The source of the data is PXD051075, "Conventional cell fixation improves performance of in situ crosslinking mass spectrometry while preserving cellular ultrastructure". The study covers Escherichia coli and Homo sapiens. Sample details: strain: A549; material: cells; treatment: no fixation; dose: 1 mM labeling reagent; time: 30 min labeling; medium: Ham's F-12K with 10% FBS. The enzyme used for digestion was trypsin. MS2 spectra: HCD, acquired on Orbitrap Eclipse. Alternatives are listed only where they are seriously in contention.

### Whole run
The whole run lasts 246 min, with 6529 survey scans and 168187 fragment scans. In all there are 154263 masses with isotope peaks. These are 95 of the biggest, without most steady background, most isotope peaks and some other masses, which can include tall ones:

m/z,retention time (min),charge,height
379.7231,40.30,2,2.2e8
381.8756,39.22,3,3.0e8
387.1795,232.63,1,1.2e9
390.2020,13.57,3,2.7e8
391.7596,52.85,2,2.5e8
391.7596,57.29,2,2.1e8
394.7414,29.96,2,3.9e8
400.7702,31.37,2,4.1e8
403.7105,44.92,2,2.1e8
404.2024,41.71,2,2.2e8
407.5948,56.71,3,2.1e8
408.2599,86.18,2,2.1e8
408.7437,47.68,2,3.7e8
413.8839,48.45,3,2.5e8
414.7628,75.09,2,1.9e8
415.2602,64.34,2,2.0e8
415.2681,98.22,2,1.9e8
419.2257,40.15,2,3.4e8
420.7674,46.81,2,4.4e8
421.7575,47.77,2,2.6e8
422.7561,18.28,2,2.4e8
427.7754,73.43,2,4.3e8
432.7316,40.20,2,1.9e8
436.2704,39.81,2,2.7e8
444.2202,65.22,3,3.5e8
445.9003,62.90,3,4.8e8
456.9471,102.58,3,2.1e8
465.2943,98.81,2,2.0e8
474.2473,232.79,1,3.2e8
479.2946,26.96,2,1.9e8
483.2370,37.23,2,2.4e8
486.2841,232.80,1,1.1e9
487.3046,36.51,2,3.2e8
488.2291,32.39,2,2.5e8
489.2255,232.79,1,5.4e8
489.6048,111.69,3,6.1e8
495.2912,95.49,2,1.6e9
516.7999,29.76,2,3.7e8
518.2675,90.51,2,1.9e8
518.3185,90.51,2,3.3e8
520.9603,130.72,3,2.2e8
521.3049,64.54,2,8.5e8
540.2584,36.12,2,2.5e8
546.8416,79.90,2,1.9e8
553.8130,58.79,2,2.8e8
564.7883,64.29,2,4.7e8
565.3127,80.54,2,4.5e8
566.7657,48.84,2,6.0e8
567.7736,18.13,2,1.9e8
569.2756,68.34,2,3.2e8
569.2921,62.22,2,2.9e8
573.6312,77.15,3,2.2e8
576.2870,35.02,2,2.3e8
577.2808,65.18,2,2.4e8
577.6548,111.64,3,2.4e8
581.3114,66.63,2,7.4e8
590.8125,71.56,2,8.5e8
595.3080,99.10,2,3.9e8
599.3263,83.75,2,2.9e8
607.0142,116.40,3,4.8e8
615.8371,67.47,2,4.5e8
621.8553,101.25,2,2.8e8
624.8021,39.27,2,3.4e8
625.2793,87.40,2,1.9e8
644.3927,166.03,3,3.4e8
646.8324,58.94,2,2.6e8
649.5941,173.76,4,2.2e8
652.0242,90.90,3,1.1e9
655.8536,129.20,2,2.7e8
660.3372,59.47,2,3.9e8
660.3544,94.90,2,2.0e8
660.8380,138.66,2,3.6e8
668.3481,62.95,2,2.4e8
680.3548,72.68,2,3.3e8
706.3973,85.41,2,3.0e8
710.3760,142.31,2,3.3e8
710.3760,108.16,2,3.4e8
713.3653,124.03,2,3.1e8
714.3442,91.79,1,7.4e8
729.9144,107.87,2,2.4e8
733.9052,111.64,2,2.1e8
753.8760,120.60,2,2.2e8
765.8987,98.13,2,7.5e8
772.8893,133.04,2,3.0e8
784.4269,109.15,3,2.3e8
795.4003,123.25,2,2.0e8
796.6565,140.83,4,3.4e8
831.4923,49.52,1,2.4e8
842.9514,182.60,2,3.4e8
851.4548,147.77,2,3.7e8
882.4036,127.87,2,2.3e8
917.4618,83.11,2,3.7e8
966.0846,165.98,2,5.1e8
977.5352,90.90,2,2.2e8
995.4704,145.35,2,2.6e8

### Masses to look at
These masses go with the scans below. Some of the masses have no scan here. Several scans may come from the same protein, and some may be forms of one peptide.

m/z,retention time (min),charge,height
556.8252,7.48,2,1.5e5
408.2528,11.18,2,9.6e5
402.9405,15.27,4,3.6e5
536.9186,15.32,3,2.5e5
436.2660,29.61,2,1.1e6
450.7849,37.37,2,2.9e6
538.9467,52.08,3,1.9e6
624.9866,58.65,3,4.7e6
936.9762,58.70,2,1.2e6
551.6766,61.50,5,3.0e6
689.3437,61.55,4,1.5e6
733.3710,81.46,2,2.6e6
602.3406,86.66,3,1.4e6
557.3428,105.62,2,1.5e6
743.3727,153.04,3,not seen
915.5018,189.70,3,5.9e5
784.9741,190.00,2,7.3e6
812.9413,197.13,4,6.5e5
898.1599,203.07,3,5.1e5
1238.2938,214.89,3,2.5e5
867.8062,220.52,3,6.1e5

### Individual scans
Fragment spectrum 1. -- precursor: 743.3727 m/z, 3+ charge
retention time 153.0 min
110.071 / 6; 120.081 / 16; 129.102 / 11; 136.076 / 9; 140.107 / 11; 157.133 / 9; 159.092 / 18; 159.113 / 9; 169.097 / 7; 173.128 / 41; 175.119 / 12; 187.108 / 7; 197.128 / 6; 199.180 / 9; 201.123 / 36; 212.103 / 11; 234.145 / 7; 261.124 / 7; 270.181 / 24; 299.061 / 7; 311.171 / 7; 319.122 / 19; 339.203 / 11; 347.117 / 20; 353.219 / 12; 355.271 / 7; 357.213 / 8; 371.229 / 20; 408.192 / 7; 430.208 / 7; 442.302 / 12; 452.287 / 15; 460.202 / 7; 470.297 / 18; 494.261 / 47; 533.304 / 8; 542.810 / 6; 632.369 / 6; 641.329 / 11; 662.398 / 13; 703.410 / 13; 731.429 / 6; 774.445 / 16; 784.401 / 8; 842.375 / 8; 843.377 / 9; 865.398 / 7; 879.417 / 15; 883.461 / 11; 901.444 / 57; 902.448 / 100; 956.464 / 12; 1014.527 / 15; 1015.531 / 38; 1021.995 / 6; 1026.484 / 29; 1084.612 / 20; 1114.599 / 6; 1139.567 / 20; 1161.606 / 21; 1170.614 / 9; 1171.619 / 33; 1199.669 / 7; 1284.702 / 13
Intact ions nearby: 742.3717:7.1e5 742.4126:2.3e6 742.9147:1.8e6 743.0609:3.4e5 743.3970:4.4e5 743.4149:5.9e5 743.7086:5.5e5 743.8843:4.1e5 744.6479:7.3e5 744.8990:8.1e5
Proposed sequence: SVMTEEYKVPDGMVGFIIGR [0.45]
Protein: Far upstream element-binding protein 1 (FUBP1, Q96AE4), if the peptide is right
Peak assignments:
| m/z | ion |
|---|---|
| 175.119 | y1 |
| 662.398 | y6 |
| 1161.606 | y11 |
| 187.108 | b2 |
| 169.097 | b2-H2O |
| 159.113 | a2 |
| 120.081 | imm F |
| 136.076 | imm Y |
Likely interfering peptide: SIIGVIPYFPYSK [z=2] - b2 201.123, y2 234.145, b4 371.229, b5 470.297, y4 494.261, y5 641.329, y7 901.444, y8 1014.527, y10 1170.614

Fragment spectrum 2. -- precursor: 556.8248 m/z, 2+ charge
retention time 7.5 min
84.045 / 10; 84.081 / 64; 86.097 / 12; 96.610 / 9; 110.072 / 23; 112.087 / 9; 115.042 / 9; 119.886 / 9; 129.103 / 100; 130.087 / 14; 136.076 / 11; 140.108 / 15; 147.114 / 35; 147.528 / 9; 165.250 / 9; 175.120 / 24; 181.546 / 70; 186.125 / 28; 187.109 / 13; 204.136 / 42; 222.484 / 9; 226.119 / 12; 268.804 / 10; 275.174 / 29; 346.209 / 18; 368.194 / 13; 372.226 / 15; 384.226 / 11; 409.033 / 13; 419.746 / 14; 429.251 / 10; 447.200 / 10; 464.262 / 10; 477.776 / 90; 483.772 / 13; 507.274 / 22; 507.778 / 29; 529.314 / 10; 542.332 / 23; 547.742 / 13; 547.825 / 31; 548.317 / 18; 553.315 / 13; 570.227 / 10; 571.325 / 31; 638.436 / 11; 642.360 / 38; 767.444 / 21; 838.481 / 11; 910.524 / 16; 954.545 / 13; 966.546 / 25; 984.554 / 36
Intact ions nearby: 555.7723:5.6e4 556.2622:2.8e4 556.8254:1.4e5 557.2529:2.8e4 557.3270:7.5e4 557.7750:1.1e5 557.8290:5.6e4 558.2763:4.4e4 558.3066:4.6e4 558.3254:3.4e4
Proposed sequence: KGTK[+56.0262]APQAAGK [0.80]
Protein: Obg-like ATPase 1 (OLA1, Q9NTK5), if the peptide is right
Peak assignments:
| m/z | ion |
|---|---|
| 147.114 | y1 |
| 204.136 | y2 |
| 275.174 | y3 |
| 346.209 | y4 |
| 571.325 | y6 |
| 642.360 | y7 |
| 464.262 | y9++ |
| 984.554 | y10 |
| 186.125 | b2 |
| 542.332 | b5 |
| 767.444 | b7 |
| 384.226 | b7++ |
| 838.481 | b8 |
| 419.746 | b8++ |
| 966.546 | b10 |
| 483.772 | b10++ |
| 129.103 | y1-H2O |
| 130.087 | y1-NH3 |
| 187.109 | y2-NH3 |
| 547.825 | p-H2O++ |
| 548.317 | p-NH3++ |
| 368.194 | int. APQA |
| 84.045 | imm Q-NH3 |
| 84.081 | imm K-NH3 |

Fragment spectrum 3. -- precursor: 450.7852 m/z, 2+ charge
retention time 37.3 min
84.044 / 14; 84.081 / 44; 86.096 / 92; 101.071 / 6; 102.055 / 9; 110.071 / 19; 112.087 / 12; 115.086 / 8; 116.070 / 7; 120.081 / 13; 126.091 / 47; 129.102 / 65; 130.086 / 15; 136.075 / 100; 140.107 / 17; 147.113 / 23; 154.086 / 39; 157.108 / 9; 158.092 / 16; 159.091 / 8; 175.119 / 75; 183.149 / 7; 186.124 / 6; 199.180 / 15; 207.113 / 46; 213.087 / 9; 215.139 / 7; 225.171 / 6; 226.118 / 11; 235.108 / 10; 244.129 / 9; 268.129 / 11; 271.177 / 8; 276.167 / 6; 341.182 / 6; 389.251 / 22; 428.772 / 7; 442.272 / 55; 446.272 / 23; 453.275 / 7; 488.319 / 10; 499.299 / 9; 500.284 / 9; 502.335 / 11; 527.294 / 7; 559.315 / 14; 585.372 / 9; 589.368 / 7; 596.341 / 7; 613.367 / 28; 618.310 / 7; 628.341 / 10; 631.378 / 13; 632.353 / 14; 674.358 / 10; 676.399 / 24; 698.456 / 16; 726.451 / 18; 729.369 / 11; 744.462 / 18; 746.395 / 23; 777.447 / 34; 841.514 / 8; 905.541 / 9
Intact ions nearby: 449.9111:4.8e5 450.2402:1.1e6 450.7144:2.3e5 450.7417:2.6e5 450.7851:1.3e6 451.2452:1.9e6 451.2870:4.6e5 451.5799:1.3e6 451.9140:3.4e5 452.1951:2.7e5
Proposed sequence: no reliable match

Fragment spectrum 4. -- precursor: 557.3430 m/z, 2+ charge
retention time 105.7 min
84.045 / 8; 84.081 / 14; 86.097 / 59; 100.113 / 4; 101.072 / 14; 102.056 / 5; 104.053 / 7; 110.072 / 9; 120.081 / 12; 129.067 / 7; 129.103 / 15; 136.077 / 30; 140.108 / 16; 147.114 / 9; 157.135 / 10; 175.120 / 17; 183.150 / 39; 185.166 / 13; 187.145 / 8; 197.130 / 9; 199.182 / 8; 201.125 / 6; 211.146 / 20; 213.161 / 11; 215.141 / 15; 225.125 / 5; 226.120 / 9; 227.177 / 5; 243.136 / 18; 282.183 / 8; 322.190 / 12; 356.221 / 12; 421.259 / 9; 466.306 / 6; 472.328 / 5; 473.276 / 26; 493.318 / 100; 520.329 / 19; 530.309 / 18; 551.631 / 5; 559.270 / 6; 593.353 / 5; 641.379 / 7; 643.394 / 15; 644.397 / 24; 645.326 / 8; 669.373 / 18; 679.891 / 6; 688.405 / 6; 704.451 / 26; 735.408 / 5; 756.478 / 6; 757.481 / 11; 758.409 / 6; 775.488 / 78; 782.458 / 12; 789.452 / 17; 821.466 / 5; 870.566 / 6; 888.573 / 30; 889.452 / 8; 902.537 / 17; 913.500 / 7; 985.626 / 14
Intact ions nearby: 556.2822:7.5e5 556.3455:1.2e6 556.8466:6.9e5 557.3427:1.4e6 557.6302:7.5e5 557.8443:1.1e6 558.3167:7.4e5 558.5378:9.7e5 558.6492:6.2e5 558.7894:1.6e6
Proposed sequence: GAPLAK[+56.0262]VVFR [0.90]
Protein: Large ribosomal subunit protein uL2 (RPL8, P62917)
Peak assignments:
| m/z | ion |
|---|---|
| 175.120 | y1 |
| 322.190 | y2 |
| 421.259 | y3 |
| 520.329 | y4 |
| 704.451 | y5 |
| 775.488 | y6 |
| 888.573 | y7 |
| 985.626 | y8 |
| 493.318 | y8++ |
| 129.067 | b2 |
| 226.120 | b3 |
| 101.072 | a2 |
| 183.150 | int. PL-CO |
| 211.146 | int. PL |
| 282.183 | int. APL |
| 466.306 | int. PLAK[+56.0262] |
| 86.097 | imm L/I |
| 120.081 | imm F |

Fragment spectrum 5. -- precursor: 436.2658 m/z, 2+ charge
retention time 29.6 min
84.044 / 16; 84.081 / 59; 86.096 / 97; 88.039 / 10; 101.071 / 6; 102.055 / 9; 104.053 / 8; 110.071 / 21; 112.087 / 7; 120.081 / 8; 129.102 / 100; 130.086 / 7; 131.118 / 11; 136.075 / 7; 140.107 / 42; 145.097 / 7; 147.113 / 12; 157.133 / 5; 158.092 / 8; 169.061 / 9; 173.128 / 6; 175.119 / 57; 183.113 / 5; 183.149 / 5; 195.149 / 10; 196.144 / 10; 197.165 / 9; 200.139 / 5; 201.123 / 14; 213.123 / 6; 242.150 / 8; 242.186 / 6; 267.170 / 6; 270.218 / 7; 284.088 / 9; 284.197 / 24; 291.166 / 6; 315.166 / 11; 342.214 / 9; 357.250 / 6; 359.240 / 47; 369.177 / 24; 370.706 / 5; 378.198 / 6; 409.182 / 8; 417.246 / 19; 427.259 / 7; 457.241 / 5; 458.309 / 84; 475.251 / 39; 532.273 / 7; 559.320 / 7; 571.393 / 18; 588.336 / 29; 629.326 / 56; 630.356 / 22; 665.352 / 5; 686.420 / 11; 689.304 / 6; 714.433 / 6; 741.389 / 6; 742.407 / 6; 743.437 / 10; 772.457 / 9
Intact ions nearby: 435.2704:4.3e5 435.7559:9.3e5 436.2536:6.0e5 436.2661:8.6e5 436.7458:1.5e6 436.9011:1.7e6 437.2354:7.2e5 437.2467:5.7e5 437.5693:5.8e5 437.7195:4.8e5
Proposed sequence: VK[+56.0262]LPSGSK [0.90]
Protein: Large ribosomal subunit protein uL2 (RPL8, P62917)
Peak assignments:
| m/z | ion |
|---|---|
| 147.113 | y1 |
| 291.166 | y3 |
| 378.198 | y4 |
| 475.251 | y5 |
| 588.336 | y6 |
| 772.457 | y7 |
| 284.197 | b2 |
| 129.102 | y1-H2O |
| 130.086 | y1-NH3 |
| 457.241 | y5-H2O |
| 267.170 | b2-NH3 |
| 427.259 | p-H2O++ |
| 84.081 | imm K-NH3 |
| 86.096 | imm L/I |

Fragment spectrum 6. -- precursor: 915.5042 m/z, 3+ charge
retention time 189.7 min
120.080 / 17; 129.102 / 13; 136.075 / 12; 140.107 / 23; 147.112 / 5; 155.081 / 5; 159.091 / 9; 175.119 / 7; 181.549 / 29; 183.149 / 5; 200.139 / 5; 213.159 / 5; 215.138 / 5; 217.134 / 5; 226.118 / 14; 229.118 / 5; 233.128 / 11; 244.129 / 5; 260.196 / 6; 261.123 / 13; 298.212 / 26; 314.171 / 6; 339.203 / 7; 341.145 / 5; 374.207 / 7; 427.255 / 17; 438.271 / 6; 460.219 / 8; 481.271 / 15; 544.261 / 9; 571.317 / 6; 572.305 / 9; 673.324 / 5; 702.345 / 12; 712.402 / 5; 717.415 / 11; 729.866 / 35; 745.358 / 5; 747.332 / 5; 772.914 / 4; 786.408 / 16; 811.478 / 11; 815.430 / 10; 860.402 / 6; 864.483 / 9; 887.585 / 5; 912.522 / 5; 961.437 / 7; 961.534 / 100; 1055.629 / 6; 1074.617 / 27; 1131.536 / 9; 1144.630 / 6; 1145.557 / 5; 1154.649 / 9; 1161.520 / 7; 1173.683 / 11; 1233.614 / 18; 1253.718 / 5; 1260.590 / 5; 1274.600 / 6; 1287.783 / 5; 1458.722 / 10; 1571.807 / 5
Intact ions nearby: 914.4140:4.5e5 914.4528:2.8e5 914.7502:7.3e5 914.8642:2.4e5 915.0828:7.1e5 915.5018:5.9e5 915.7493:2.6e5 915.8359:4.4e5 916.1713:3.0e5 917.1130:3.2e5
Proposed sequence: IK[+56.0262]EWVDKYDPGALVIPFSGALELK [0.90]
Protein: Obg-like ATPase 1 (OLA1, Q9NTK5)
Peak assignments:
| m/z | ion |
|---|---|
| 147.112 | y1 |
| 260.196 | y2 |
| 717.415 | y7 |
| 864.483 | y8 |
| 961.534 | y9 |
| 481.271 | y9++ |
| 1074.617 | y10 |
| 1173.683 | y11 |
| 298.212 | b2 |
| 427.255 | b3 |
| 712.402 | b5 |
| 1233.614 | b9 |
| 1458.722 | b12 |
| 729.866 | b12++ |
| 1571.807 | b13 |
| 786.408 | b13++ |
| 129.102 | y1-H2O |
| 155.081 | int. PG |
| 213.159 | int. LV |
| 226.118 | int. PGA |
| 244.129 | int. DK |
| 314.171 | int. K[+56.0262]E |
| 339.203 | int. PGAL |
| 341.145 | int. DPGA |
| 438.271 | int. PGALV |
| 460.219 | int. PFSGA |
| 120.080 | imm F |
| 136.075 | imm Y |
| 159.091 | imm W |

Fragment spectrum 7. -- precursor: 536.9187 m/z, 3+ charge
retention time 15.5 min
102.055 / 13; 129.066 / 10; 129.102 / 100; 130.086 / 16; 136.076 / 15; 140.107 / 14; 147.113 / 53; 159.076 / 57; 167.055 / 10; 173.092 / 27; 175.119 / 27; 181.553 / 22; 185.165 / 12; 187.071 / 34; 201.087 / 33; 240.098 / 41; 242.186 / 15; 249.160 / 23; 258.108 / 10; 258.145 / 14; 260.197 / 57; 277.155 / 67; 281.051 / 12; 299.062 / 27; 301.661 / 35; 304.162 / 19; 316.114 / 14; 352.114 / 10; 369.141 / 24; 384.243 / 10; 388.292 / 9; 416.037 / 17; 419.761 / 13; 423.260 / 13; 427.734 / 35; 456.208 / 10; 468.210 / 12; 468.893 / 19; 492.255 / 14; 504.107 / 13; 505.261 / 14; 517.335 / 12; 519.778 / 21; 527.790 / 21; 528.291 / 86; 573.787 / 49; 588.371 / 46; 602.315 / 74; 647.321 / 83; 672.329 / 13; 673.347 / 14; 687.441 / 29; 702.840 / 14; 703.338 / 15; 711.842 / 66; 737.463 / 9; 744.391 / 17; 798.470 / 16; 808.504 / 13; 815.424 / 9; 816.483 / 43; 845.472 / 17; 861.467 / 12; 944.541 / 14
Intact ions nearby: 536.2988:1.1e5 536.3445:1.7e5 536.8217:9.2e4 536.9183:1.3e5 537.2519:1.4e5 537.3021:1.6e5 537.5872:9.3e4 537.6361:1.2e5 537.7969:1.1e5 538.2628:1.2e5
Proposed sequence: DAEFYEHRKEER [0.99]
Protein: Bifunctional 3'-phosphoadenosine 5'-phosphosulfate synthase 2 (PAPSS2, O95340)
Peak assignments:
| m/z | ion |
|---|---|
| 175.119 | y1 |
| 304.162 | y2 |
| 427.734 | y6++ |
| 492.255 | y7++ |
| 573.787 | y8++ |
| 647.321 | y9++ |
| 711.842 | y10++ |
| 187.071 | b2 |
| 316.114 | b3 |
| 702.840 | y10-H2O++ |
| 159.076 | a2 |
| 102.055 | imm E |
| 136.076 | imm Y |
| 703.338 | y10-H2O++ isotope |

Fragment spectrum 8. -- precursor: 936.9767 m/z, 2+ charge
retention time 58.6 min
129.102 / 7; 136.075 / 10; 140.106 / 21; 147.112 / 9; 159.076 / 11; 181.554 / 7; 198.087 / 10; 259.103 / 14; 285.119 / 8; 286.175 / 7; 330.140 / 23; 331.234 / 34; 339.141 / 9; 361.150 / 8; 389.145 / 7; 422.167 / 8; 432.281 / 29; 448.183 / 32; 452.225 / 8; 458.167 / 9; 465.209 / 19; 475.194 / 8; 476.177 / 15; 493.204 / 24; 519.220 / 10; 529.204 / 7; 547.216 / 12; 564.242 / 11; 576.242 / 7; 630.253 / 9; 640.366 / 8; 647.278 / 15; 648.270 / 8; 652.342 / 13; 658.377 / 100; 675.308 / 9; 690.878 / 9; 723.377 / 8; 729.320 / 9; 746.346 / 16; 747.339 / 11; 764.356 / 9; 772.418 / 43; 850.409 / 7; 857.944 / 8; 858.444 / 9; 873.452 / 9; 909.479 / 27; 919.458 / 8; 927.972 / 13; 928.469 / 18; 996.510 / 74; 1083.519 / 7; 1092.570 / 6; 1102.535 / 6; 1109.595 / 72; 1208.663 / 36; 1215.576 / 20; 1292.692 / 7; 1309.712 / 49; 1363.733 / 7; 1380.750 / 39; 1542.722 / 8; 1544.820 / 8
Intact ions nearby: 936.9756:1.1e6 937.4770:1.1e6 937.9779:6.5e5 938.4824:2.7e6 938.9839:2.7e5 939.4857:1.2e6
Proposed sequence: ASGNYATVISHNPETK[+56.0262]K [0.90]
Protein: Large ribosomal subunit protein uL2 (RPL8, P62917)
Peak assignments:
| m/z | ion |
|---|---|
| 147.112 | y1 |
| 331.234 | y2 |
| 432.281 | y3 |
| 658.377 | y5 |
| 772.418 | y6 |
| 909.479 | y7 |
| 996.510 | y8 |
| 1109.595 | y9 |
| 1208.663 | y10 |
| 1309.712 | y11 |
| 1380.750 | y12 |
| 690.878 | y12++ |
| 857.944 | y15++ |
| 159.076 | b2 |
| 330.140 | b4 |
| 493.204 | b5 |
| 564.242 | b6 |
| 764.356 | b8 |
| 1215.576 | b12 |
| 1542.722 | b15 |
| 129.102 | y1-H2O |
| 640.366 | y5-H2O |
| 1092.570 | y9-NH3 |
| 1292.692 | y11-NH3 |
| 1363.733 | y12-NH3 |
| 198.087 | b3-H2O |
| 475.194 | b5-H2O |
| 476.177 | b5-NH3 |
| 547.216 | b6-NH3 |
| 647.278 | b7-H2O |
| 746.346 | b8-H2O |
| 1083.519 | b11-H2O |
| 465.209 | a5 |
| 927.972 | p-H2O++ |
| 928.469 | p-NH3++ |
| 259.103 | int. SGN |
| 286.175 | int. TK[+56.0262] |
| 339.141 | int. SHN |
| 422.167 | int. SGNY |
| 452.225 | int. ISHN |
| 136.075 | imm Y |
| 858.444 | y15++ isotope |

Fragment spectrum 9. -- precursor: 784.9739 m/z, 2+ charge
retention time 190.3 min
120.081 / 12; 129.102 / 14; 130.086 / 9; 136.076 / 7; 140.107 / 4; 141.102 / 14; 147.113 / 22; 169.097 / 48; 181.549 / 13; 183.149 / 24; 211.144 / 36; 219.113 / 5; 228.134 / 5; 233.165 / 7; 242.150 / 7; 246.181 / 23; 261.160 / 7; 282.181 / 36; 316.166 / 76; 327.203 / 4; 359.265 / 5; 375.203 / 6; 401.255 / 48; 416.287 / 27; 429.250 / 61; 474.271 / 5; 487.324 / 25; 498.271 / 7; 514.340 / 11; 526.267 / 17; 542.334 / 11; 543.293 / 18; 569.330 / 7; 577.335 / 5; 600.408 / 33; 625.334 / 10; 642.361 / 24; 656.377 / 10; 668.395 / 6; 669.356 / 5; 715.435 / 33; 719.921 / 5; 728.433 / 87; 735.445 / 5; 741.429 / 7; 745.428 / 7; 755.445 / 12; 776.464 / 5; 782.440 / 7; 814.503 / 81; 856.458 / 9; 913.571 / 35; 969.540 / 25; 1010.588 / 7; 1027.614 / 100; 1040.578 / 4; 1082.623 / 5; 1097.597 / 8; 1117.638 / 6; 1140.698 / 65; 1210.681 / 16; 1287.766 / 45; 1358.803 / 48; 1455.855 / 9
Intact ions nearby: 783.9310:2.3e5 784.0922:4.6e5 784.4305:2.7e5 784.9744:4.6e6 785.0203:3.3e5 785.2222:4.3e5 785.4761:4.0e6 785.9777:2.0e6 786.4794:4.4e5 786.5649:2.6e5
Proposed sequence: IPAFLNVVDIAGLVK [0.99]
Protein: Obg-like ATPase 1 (OLA1, Q9NTK5)
Peak assignments:
| m/z | ion |
|---|---|
| 147.113 | y1 |
| 246.181 | y2 |
| 359.265 | y3 |
| 416.287 | y4 |
| 487.324 | y5 |
| 600.408 | y6 |
| 715.435 | y7 |
| 814.503 | y8 |
| 913.571 | y9 |
| 1027.614 | y10 |
| 1140.698 | y11 |
| 1287.766 | y12 |
| 1358.803 | y13 |
| 1455.855 | y14 |
| 728.433 | y14++ |
| 211.144 | b2 |
| 282.181 | b3 |
| 429.250 | b4 |
| 542.334 | b5 |
| 656.377 | b6 |
| 755.445 | b7 |
| 969.540 | b9 |
| 1082.623 | b10 |
| 1210.681 | b12 |
| 129.102 | y1-H2O |
| 130.086 | y1-NH3 |
| 1010.588 | y10-NH3 |
| 719.921 | y14-NH3++ |
| 183.149 | a2 |
| 401.255 | a4 |
| 514.340 | a5 |
| 776.464 | p-NH3++ |
| 141.102 | int. PA-CO |
| 169.097 | int. PA |
| 219.113 | int. AF |
| 228.134 | int. LN |
| 233.165 | int. FL-CO |
| 242.150 | int. IAG |
| 261.160 | int. FL |
| 316.166 | int. PAF |
| 327.203 | int. LNV |
| 375.203 | int. FLN |
| 474.271 | int. FLNV |
| 543.293 | int. PAFLN |
| 642.361 | int. PAFLNV |
| 120.081 | imm F |

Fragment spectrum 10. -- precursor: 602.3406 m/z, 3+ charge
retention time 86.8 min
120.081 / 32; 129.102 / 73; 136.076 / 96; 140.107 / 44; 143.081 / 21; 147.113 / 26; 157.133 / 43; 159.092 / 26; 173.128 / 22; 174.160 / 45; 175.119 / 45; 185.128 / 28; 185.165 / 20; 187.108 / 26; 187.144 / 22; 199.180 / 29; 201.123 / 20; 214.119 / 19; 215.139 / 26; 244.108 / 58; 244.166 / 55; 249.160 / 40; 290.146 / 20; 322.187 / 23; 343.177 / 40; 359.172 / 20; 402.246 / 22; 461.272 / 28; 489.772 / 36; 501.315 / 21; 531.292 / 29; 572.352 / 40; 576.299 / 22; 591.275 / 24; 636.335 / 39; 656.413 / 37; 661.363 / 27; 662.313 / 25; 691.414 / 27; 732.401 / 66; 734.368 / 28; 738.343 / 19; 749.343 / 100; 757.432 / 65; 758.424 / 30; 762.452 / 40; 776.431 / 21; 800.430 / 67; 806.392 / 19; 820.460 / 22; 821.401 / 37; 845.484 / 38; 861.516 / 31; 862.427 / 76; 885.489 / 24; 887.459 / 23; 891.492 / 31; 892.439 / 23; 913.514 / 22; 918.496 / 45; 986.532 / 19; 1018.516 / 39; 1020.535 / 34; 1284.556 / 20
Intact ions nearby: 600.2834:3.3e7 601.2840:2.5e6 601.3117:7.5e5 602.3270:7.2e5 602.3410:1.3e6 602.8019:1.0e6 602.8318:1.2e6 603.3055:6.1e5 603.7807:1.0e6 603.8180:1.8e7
Proposed sequence: K[+56.0262]KPFVYTQGQAVLNR [0.40]; else KK[+56.0262]PFVYTQGQAVLNR [0.35]
Protein: Aminopeptidase B (RNPEP, Q9H4A4), if the peptide is right
Peak assignments (first sequence):
| m/z | ion |
|---|---|
| 175.119 | y1 |
| 402.246 | y3 |
| 501.315 | y4 |
| 572.352 | y5 |
| 757.432 | y7 |
| 885.489 | y8 |
| 986.532 | y9 |
| 656.413 | b5 |
| 157.133 | a1 |
| 120.081 | imm F |
| 136.076 | imm Y |

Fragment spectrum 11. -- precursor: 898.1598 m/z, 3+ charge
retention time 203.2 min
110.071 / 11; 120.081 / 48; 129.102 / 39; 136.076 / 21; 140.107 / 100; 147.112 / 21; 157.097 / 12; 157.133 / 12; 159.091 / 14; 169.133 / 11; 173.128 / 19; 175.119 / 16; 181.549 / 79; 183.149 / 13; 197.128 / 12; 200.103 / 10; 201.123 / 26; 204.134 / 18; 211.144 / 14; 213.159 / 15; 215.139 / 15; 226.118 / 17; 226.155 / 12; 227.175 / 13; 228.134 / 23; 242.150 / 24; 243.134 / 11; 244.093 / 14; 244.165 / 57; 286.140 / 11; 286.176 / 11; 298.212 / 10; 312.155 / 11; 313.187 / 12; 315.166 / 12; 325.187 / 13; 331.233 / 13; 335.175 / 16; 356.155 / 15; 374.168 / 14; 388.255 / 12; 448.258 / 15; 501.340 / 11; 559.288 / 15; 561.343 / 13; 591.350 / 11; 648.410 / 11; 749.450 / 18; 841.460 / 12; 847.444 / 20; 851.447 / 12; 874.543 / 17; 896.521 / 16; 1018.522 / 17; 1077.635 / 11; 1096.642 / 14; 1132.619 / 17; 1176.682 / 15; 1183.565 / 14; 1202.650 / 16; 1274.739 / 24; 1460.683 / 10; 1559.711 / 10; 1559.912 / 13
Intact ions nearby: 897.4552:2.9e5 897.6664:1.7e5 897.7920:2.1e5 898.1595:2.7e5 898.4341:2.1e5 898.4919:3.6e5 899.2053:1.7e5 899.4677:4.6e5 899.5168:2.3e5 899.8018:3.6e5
Proposed sequence: VTNVGSLLLTPQENESLFTFLGK[+56.0262]K at M+1 [0.35]
Protein: Actin nucleation-promoting factor WASL (WASL, O00401), if the peptide is right
Peak assignments:
| m/z | ion |
|---|---|
| 147.112 | y1 |
| 331.233 | y2 |
| 388.255 | y3 |
| 501.340 | y4 |
| 648.410 | y5 |
| 749.450 | y6 |
| 896.521 | y7 |
| 1096.642 | y9 |
| 847.444 | y14++ |
| 201.123 | b2 |
| 315.166 | b3 |
| 129.102 | y1-H2O |
| 1077.635 | b11-H2O |
| 173.128 | a2 |
| 120.081 | imm F |

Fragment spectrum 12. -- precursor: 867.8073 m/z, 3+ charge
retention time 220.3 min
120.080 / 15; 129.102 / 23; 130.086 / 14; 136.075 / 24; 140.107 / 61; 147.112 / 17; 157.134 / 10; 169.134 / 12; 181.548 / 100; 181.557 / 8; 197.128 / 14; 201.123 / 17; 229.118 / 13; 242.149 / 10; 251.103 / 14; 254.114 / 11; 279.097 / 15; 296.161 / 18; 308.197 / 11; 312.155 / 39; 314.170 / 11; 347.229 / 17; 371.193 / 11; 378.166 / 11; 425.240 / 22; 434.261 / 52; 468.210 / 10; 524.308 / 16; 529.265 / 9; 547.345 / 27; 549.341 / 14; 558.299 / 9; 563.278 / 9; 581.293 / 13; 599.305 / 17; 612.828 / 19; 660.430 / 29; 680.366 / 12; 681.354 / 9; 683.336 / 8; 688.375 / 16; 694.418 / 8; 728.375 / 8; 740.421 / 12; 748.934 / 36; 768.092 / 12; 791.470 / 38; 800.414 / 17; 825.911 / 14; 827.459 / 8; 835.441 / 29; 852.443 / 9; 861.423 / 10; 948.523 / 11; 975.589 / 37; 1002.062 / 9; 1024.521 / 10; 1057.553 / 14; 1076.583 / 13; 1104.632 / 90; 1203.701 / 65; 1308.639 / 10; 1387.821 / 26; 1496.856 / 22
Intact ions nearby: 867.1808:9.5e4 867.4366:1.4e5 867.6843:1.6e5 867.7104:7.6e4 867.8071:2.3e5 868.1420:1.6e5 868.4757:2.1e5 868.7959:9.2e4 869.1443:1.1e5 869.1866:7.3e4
Proposed sequence: SSPVDLVTATDQK[+56.0262]VEK[+56.0262]MLISSIK [0.90]
Protein: Inositol monophosphatase 1 (IMPA1, P29218)
Peak assignments:
| m/z | ion |
|---|---|
| 147.112 | y1 |
| 347.229 | y3 |
| 434.261 | y4 |
| 547.345 | y5 |
| 660.430 | y6 |
| 791.470 | y7 |
| 975.589 | y8 |
| 1104.632 | y9 |
| 1203.701 | y10 |
| 1387.821 | y11 |
| 694.418 | y11++ |
| 1002.062 | y17++ |
| 371.193 | b4 |
| 599.305 | b6 |
| 129.102 | y1-H2O |
| 130.086 | y1-NH3 |
| 254.114 | b3-H2O |
| 468.210 | b5-H2O |
| 581.293 | b6-H2O |
| 680.366 | b7-H2O |
| 852.443 | b9-H2O |
| 312.155 | int. PVD |
| 425.240 | int. PVDL |
| 524.308 | int. PVDLV |
| 529.265 | int. TDQK[+56.0262] |
| 558.299 | int. EK[+56.0262]ML |

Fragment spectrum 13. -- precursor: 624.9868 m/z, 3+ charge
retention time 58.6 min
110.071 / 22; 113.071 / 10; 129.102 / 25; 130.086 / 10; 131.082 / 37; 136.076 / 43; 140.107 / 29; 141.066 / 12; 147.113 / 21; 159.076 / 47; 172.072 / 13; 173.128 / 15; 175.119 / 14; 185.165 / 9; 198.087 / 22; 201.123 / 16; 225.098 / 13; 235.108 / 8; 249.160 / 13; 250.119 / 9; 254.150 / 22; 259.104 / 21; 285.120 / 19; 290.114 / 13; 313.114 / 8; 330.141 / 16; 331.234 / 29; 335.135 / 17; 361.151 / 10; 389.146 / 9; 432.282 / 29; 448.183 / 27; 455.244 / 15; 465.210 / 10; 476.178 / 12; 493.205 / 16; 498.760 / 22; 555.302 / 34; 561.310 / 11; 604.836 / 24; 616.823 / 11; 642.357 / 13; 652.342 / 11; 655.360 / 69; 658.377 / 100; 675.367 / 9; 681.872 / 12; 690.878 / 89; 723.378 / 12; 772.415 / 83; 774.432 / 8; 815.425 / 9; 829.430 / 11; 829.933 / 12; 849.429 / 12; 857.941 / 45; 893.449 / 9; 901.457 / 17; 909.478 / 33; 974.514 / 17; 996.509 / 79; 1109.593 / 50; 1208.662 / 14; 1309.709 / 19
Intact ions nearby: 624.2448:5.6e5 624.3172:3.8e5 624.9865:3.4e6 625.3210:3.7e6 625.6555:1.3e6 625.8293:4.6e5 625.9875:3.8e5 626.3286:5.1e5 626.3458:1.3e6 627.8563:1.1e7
Same neutral mass as scan 8, in a different charge state and at about the same time. Recurring here: that scan's y6, y7, y8, y9, y10, y11, y12++ and y15++.
Proposed sequence: ASGNYATVISHNPETK[+56.0262]K [0.90]
Protein: Large ribosomal subunit protein uL2 (RPL8, P62917)
Peak assignments:
| m/z | ion |
|---|---|
| 147.113 | y1 |
| 331.234 | y2 |
| 432.282 | y3 |
| 658.377 | y5 |
| 772.415 | y6 |
| 909.478 | y7 |
| 455.244 | y7++ |
| 996.509 | y8 |
| 498.760 | y8++ |
| 1109.593 | y9 |
| 555.302 | y9++ |
| 1208.662 | y10 |
| 604.836 | y10++ |
| 1309.709 | y11 |
| 655.360 | y11++ |
| 690.878 | y12++ |
| 829.430 | y14++ |
| 857.941 | y15++ |
| 901.457 | y16++ |
| 159.076 | b2 |
| 330.141 | b4 |
| 493.205 | b5 |
| 129.102 | y1-H2O |
| 130.086 | y1-NH3 |
| 681.872 | y12-H2O++ |
| 849.429 | y15-NH3++ |
| 141.066 | b2-H2O |
| 198.087 | b3-H2O |
| 313.114 | b4-NH3 |
| 476.178 | b5-NH3 |
| 131.082 | a2 |
| 465.210 | a5 |
| 172.072 | int. GN |
| 173.128 | int. TV-CO |
| 201.123 | int. TV |
| 225.098 | int. SH |
| 235.108 | int. YA |
| 259.104 | int. SGN |
| 335.135 | int. GNY |
| 110.071 | imm H |
| 136.076 | imm Y |
| 829.933 | y14++ isotope |

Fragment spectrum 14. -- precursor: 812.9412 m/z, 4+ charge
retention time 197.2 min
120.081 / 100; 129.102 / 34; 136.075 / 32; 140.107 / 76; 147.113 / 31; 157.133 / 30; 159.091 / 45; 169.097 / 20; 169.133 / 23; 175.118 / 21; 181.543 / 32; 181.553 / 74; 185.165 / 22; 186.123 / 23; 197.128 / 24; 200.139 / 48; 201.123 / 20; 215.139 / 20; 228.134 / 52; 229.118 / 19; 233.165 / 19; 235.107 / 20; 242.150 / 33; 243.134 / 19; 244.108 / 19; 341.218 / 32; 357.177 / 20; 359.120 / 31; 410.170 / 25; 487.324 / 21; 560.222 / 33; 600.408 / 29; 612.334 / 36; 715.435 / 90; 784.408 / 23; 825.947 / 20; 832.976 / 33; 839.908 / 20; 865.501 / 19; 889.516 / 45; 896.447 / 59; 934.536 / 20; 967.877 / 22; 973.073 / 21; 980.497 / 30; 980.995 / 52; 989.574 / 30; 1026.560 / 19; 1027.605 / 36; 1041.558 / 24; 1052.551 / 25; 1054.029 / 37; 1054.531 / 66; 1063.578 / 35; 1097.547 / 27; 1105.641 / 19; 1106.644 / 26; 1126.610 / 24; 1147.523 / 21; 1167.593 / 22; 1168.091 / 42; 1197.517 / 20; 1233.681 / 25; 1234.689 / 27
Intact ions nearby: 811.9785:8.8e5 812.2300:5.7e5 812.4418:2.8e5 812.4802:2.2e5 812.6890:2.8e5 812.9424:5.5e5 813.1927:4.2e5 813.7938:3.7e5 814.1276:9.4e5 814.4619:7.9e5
Proposed sequence: FDFLC[+57.0215]QYHKPASK[+56.0262]IPAFLNVVDIAGLVK at M+2 [0.35]; else FDFLC[+57.0215]QYHK[+56.0262]PASKIPAFLNVVDIAGLVK at M+2 [0.05]
Protein: Obg-like ATPase 1 (OLA1, Q9NTK5), if the peptide is right
Peak assignments (first sequence):
| m/z | ion |
|---|---|
| 147.113 | y1 |
| 487.324 | y5 |
| 600.408 | y6 |
| 715.435 | y7 |
| 1027.605 | y10 |
| 410.170 | b3 |
| 839.908 | b13++ |
| 896.447 | b14++ |
| 980.497 | b16++ |
| 1054.029 | b17++ |
| 1167.593 | b19++ |
| 129.102 | y1-H2O |
| 235.107 | a2 |
| 242.150 | int. IAG |
| 341.218 | int. AGLV |
| 357.177 | int. DIAG |
| 120.081 | imm F |
| 136.075 | imm Y |
| 980.995 | b16++ isotope |
| 1054.531 | b17++ isotope |
| 1168.091 | b19++ isotope |

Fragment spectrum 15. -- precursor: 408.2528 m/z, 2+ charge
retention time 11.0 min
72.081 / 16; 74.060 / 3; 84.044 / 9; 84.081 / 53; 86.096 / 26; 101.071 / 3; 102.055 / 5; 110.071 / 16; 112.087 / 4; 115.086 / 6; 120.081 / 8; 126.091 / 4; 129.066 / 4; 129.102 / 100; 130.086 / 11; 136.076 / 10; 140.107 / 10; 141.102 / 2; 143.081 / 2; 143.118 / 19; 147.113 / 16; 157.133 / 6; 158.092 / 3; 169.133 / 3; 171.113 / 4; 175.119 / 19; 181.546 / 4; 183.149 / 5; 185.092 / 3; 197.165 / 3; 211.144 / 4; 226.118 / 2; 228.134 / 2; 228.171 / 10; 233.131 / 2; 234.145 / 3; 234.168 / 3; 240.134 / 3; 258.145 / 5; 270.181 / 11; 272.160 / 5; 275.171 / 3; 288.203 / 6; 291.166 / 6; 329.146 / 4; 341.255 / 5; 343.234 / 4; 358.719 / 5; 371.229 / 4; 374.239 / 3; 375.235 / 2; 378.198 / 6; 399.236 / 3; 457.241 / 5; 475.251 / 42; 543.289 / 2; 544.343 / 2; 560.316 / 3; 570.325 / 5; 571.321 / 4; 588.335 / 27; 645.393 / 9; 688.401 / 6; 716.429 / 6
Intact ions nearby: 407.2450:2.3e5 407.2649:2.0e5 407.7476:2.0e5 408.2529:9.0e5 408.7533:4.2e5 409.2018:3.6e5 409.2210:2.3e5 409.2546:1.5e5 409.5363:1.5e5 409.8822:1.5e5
Against scan 5, the neutral mass is about 56.03 Da lighter. Recurring here: scan 5's y1, y3, y4, y5 and y6. Moved by the same mass: scan 5's b2 to 228.171, y7 to 716.429.
Proposed sequence: VKLPSGSK [0.99]
Protein: Large ribosomal subunit protein uL2 (RPL8, P62917)
Peak assignments:
| m/z | ion |
|---|---|
| 147.113 | y1 |
| 234.145 | y2 |
| 291.166 | y3 |
| 378.198 | y4 |
| 475.251 | y5 |
| 588.335 | y6 |
| 716.429 | y7 |
| 358.719 | y7++ |
| 228.171 | b2 |
| 341.255 | b3 |
| 129.102 | y1-H2O |
| 130.086 | y1-NH3 |
| 457.241 | y5-H2O |
| 570.325 | y6-H2O |
| 211.144 | b2-NH3 |
| 329.146 | int. PSGS |
| 72.081 | imm V |
| 84.081 | imm K-NH3 |
| 86.096 | imm L/I |

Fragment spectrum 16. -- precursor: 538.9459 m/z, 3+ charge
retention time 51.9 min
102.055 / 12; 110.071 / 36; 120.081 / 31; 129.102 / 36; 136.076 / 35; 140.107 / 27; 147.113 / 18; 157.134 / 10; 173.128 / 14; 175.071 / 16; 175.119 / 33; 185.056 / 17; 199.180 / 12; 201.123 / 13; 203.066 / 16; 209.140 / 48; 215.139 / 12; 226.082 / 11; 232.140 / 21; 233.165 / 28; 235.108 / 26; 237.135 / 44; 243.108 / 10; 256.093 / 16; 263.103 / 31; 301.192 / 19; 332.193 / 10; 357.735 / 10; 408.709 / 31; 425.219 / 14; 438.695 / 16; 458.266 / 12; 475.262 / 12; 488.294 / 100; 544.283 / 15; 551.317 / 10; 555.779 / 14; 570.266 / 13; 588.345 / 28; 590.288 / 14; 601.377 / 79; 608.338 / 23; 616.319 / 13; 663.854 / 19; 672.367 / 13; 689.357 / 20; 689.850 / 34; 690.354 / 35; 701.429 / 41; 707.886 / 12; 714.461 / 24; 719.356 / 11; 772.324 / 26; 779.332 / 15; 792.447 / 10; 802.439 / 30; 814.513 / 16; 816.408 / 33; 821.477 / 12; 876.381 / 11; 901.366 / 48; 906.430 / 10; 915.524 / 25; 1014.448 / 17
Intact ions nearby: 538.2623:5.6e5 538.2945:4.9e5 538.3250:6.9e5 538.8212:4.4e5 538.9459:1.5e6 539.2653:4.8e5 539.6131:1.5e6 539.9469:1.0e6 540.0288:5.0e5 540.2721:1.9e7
Proposed sequence: not identified

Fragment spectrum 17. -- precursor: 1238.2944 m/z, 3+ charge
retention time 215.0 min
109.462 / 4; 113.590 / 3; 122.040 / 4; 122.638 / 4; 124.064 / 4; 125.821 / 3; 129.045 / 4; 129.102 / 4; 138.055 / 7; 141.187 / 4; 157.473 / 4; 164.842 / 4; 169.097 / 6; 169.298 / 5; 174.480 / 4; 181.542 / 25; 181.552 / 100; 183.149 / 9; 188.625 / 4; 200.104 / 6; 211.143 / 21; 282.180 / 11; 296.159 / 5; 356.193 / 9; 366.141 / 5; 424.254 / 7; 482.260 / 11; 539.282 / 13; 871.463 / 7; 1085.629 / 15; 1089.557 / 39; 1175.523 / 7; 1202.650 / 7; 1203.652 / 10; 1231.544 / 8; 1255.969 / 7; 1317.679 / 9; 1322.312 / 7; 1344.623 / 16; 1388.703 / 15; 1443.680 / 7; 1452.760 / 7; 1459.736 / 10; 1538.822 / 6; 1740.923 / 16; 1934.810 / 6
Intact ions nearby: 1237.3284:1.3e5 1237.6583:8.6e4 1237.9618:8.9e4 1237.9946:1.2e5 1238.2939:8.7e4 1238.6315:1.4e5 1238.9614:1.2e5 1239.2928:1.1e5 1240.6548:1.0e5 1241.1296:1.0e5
Proposed sequence: IGGQPLGFDEC[+57.0215]GIVAQISEPLAAADIPAYYISTFK at M+1 [0.90]
Protein: Cytosolic arginine sensor for mTORC1 subunit 2 (CASTOR2, A6NHX0)
Peak assignments:
| m/z | ion |
|---|---|
| 482.260 | y4 |
| 1089.557 | y9 |
| 1202.650 | y10 |
| 1317.679 | y11 |
| 1388.703 | y12 |
| 1459.736 | y13 |
| 1740.923 | y16 |
| 356.193 | b4 |
| 1231.544 | b12 |
| 1344.623 | b13 |
| 1443.680 | b14 |
| 129.102 | y1-H2O |
| 282.180 | int. PLA |
| 424.254 | int. PLAAA |
| 539.282 | int. PLAAAD |
| 1203.652 | y10 isotope |

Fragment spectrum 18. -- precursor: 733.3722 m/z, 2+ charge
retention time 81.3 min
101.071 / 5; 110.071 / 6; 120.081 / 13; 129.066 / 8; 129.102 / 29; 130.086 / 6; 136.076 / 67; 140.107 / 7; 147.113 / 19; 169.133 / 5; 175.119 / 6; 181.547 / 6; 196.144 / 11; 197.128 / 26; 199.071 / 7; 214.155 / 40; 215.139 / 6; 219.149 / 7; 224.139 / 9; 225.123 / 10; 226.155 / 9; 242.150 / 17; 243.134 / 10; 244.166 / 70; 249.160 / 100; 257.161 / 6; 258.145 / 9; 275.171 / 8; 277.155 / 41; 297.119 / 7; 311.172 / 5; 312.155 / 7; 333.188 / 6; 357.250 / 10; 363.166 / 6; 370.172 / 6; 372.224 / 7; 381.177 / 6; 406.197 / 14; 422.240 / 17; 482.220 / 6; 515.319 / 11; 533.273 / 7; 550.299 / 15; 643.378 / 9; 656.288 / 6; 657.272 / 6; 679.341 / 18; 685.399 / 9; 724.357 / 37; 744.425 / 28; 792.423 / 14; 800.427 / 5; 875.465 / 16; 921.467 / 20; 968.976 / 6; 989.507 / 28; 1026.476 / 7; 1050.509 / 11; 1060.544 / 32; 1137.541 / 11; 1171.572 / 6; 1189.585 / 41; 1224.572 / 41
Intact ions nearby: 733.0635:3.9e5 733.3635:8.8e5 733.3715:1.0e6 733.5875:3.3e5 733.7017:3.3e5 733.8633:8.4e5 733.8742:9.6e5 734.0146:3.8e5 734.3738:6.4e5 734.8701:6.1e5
Proposed sequence: YLEANMTQSALPK [0.99]
Protein: Obg-like ATPase 1 (OLA1, Q9NTK5)
Peak assignments:
| m/z | ion |
|---|---|
| 147.113 | y1 |
| 244.166 | y2 |
| 357.250 | y3 |
| 515.319 | y5 |
| 643.378 | y6 |
| 744.425 | y7 |
| 875.465 | y8 |
| 989.507 | y9 |
| 1060.544 | y10 |
| 1189.585 | y11 |
| 277.155 | b2 |
| 406.197 | b3 |
| 129.102 | y1-H2O |
| 130.086 | y1-NH3 |
| 226.155 | y2-H2O |
| 1171.572 | y11-H2O |
| 249.160 | a2 |
| 215.139 | int. LE-CO |
| 225.123 | int. LE-H2O |
| 243.134 | int. LE |
| 101.071 | imm Q |
| 136.076 | imm Y |
Likely interfering peptide: QLSSEELEQFQK [z=2] - b2 242.150, y2 275.171, y3 422.240, y4 550.299, y5 679.341, y6 792.423, y7 921.467, y8 1050.509, y9 1137.541, y10 1224.572

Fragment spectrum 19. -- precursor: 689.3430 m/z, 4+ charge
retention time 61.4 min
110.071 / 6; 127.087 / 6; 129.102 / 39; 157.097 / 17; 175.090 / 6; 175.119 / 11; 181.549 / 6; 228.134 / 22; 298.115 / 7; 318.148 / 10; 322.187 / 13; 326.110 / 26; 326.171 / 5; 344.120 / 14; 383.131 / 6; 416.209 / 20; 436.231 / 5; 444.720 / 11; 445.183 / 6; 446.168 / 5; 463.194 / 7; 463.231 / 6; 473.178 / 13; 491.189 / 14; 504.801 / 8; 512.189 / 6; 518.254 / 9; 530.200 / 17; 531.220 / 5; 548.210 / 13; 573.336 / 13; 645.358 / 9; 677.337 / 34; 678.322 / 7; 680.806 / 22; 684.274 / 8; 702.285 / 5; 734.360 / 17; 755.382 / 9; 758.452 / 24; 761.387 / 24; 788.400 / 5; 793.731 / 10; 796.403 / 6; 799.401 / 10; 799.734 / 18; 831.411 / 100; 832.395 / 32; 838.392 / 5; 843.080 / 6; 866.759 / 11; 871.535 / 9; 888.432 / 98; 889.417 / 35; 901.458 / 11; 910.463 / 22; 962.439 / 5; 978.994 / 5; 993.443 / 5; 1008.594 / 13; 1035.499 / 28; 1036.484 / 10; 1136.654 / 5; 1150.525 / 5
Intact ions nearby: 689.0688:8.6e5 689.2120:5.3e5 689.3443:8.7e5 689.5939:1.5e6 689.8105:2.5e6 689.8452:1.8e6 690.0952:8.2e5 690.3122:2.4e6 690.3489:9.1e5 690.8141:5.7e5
Proposed sequence: GVAMNPVEHPFGGGN[+0.9840]H[+15.9949]QHIGKPSTIR [0.95]
Protein: Large ribosomal subunit protein uL2 (RPL8, P62917)
Peak assignments:
| m/z | ion |
|---|---|
| 175.119 | y1 |
| 573.336 | y5 |
| 758.452 | y7 |
| 871.535 | y8 |
| 1008.594 | y9 |
| 504.801 | y9++ |
| 1136.654 | y10 |
| 645.358 | y11++ |
| 788.400 | y15++ |
| 910.463 | y17++ |
| 978.994 | y18++ |
| 761.387 | y21+++ |
| 799.401 | y22+++ |
| 843.080 | y23+++ |
| 866.759 | y24+++ |
| 157.097 | b2 |
| 228.134 | b3 |
| 901.458 | y17-H2O++ |
| 129.102 | a2 |
| 326.110 | int. GN[+0.9840]H[+15.9949] |
| 326.171 | int. PVE |
| 383.131 | int. GGN[+0.9840]H[+15.9949] |
| 436.231 | int. QHIG |
| 463.231 | int. PVEH |
| 531.220 | int. PFGGGN[+0.9840] |
| 110.071 | imm H |
| 799.734 | y22+++ isotope |

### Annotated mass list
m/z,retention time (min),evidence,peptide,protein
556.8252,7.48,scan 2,KGTK[+56.0262]APQAAGK (uncertain),"OLA1, if the peptide is right"
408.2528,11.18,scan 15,VKLPSGSK,RPL8
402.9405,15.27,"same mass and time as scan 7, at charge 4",DAEFYEHRKEER,PAPSS2
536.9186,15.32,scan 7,DAEFYEHRKEER,PAPSS2
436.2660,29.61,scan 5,VK[+56.0262]LPSGSK,RPL8
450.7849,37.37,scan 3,not assigned,-
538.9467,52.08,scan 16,not assigned,-
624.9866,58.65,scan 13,ASGNYATVISHNPETK[+56.0262]K,RPL8
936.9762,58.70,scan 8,ASGNYATVISHNPETK[+56.0262]K,RPL8
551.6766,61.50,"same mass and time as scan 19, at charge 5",GVAMNPVEHPFGGGN[+0.9840]H[+15.9949]QHIGKPSTIR,RPL8
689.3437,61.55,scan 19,GVAMNPVEHPFGGGN[+0.9840]H[+15.9949]QHIGKPSTIR,RPL8
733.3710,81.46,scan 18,YLEANMTQSALPK,OLA1
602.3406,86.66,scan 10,K[+56.0262]KPFVYTQGQAVLNR (only a guess),"RNPEP, if the peptide is right"
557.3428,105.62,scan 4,GAPLAK[+56.0262]VVFR,RPL8
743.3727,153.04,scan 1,SVMTEEYKVPDGMVGFIIGR (only a guess),"FUBP1, if the peptide is right"
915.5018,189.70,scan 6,IK[+56.0262]EWVDKYDPGALVIPFSGALELK,OLA1
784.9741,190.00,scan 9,IPAFLNVVDIAGLVK,OLA1
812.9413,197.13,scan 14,FDFLC[+57.0215]QYHKPASK[+56.0262]IPAFLNVVDIAGLVK at M+2 (only a guess),"OLA1, if the peptide is right"
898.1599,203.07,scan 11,VTNVGSLLLTPQENESLFTFLGK[+56.0262]K at M+1 (only a guess),"WASL, if the peptide is right"
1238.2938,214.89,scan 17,IGGQPLGFDEC[+57.0215]GIVAQISEPLAAADIPAYYISTFK at M+1,CASTOR2
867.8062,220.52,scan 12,SSPVDLVTATDQK[+56.0262]VEK[+56.0262]MLISSIK,IMPA1

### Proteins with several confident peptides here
- Scans 4, 5, 8, 13, 15 and 19: 4 peptides of Large ribosomal subunit protein uL2 (RPL8, P62917). These scans cover residues 55-64, 129-145, 148-155 and 201-226 of its 257 residues.
- Scans 6, 9 and 18: 3 peptides of Obg-like ATPase 1 (OLA1, Q9NTK5). These scans cover residues 84-98, 247-270 and 282-294 of its 396 residues. Scans 2 and 14 may belong here too.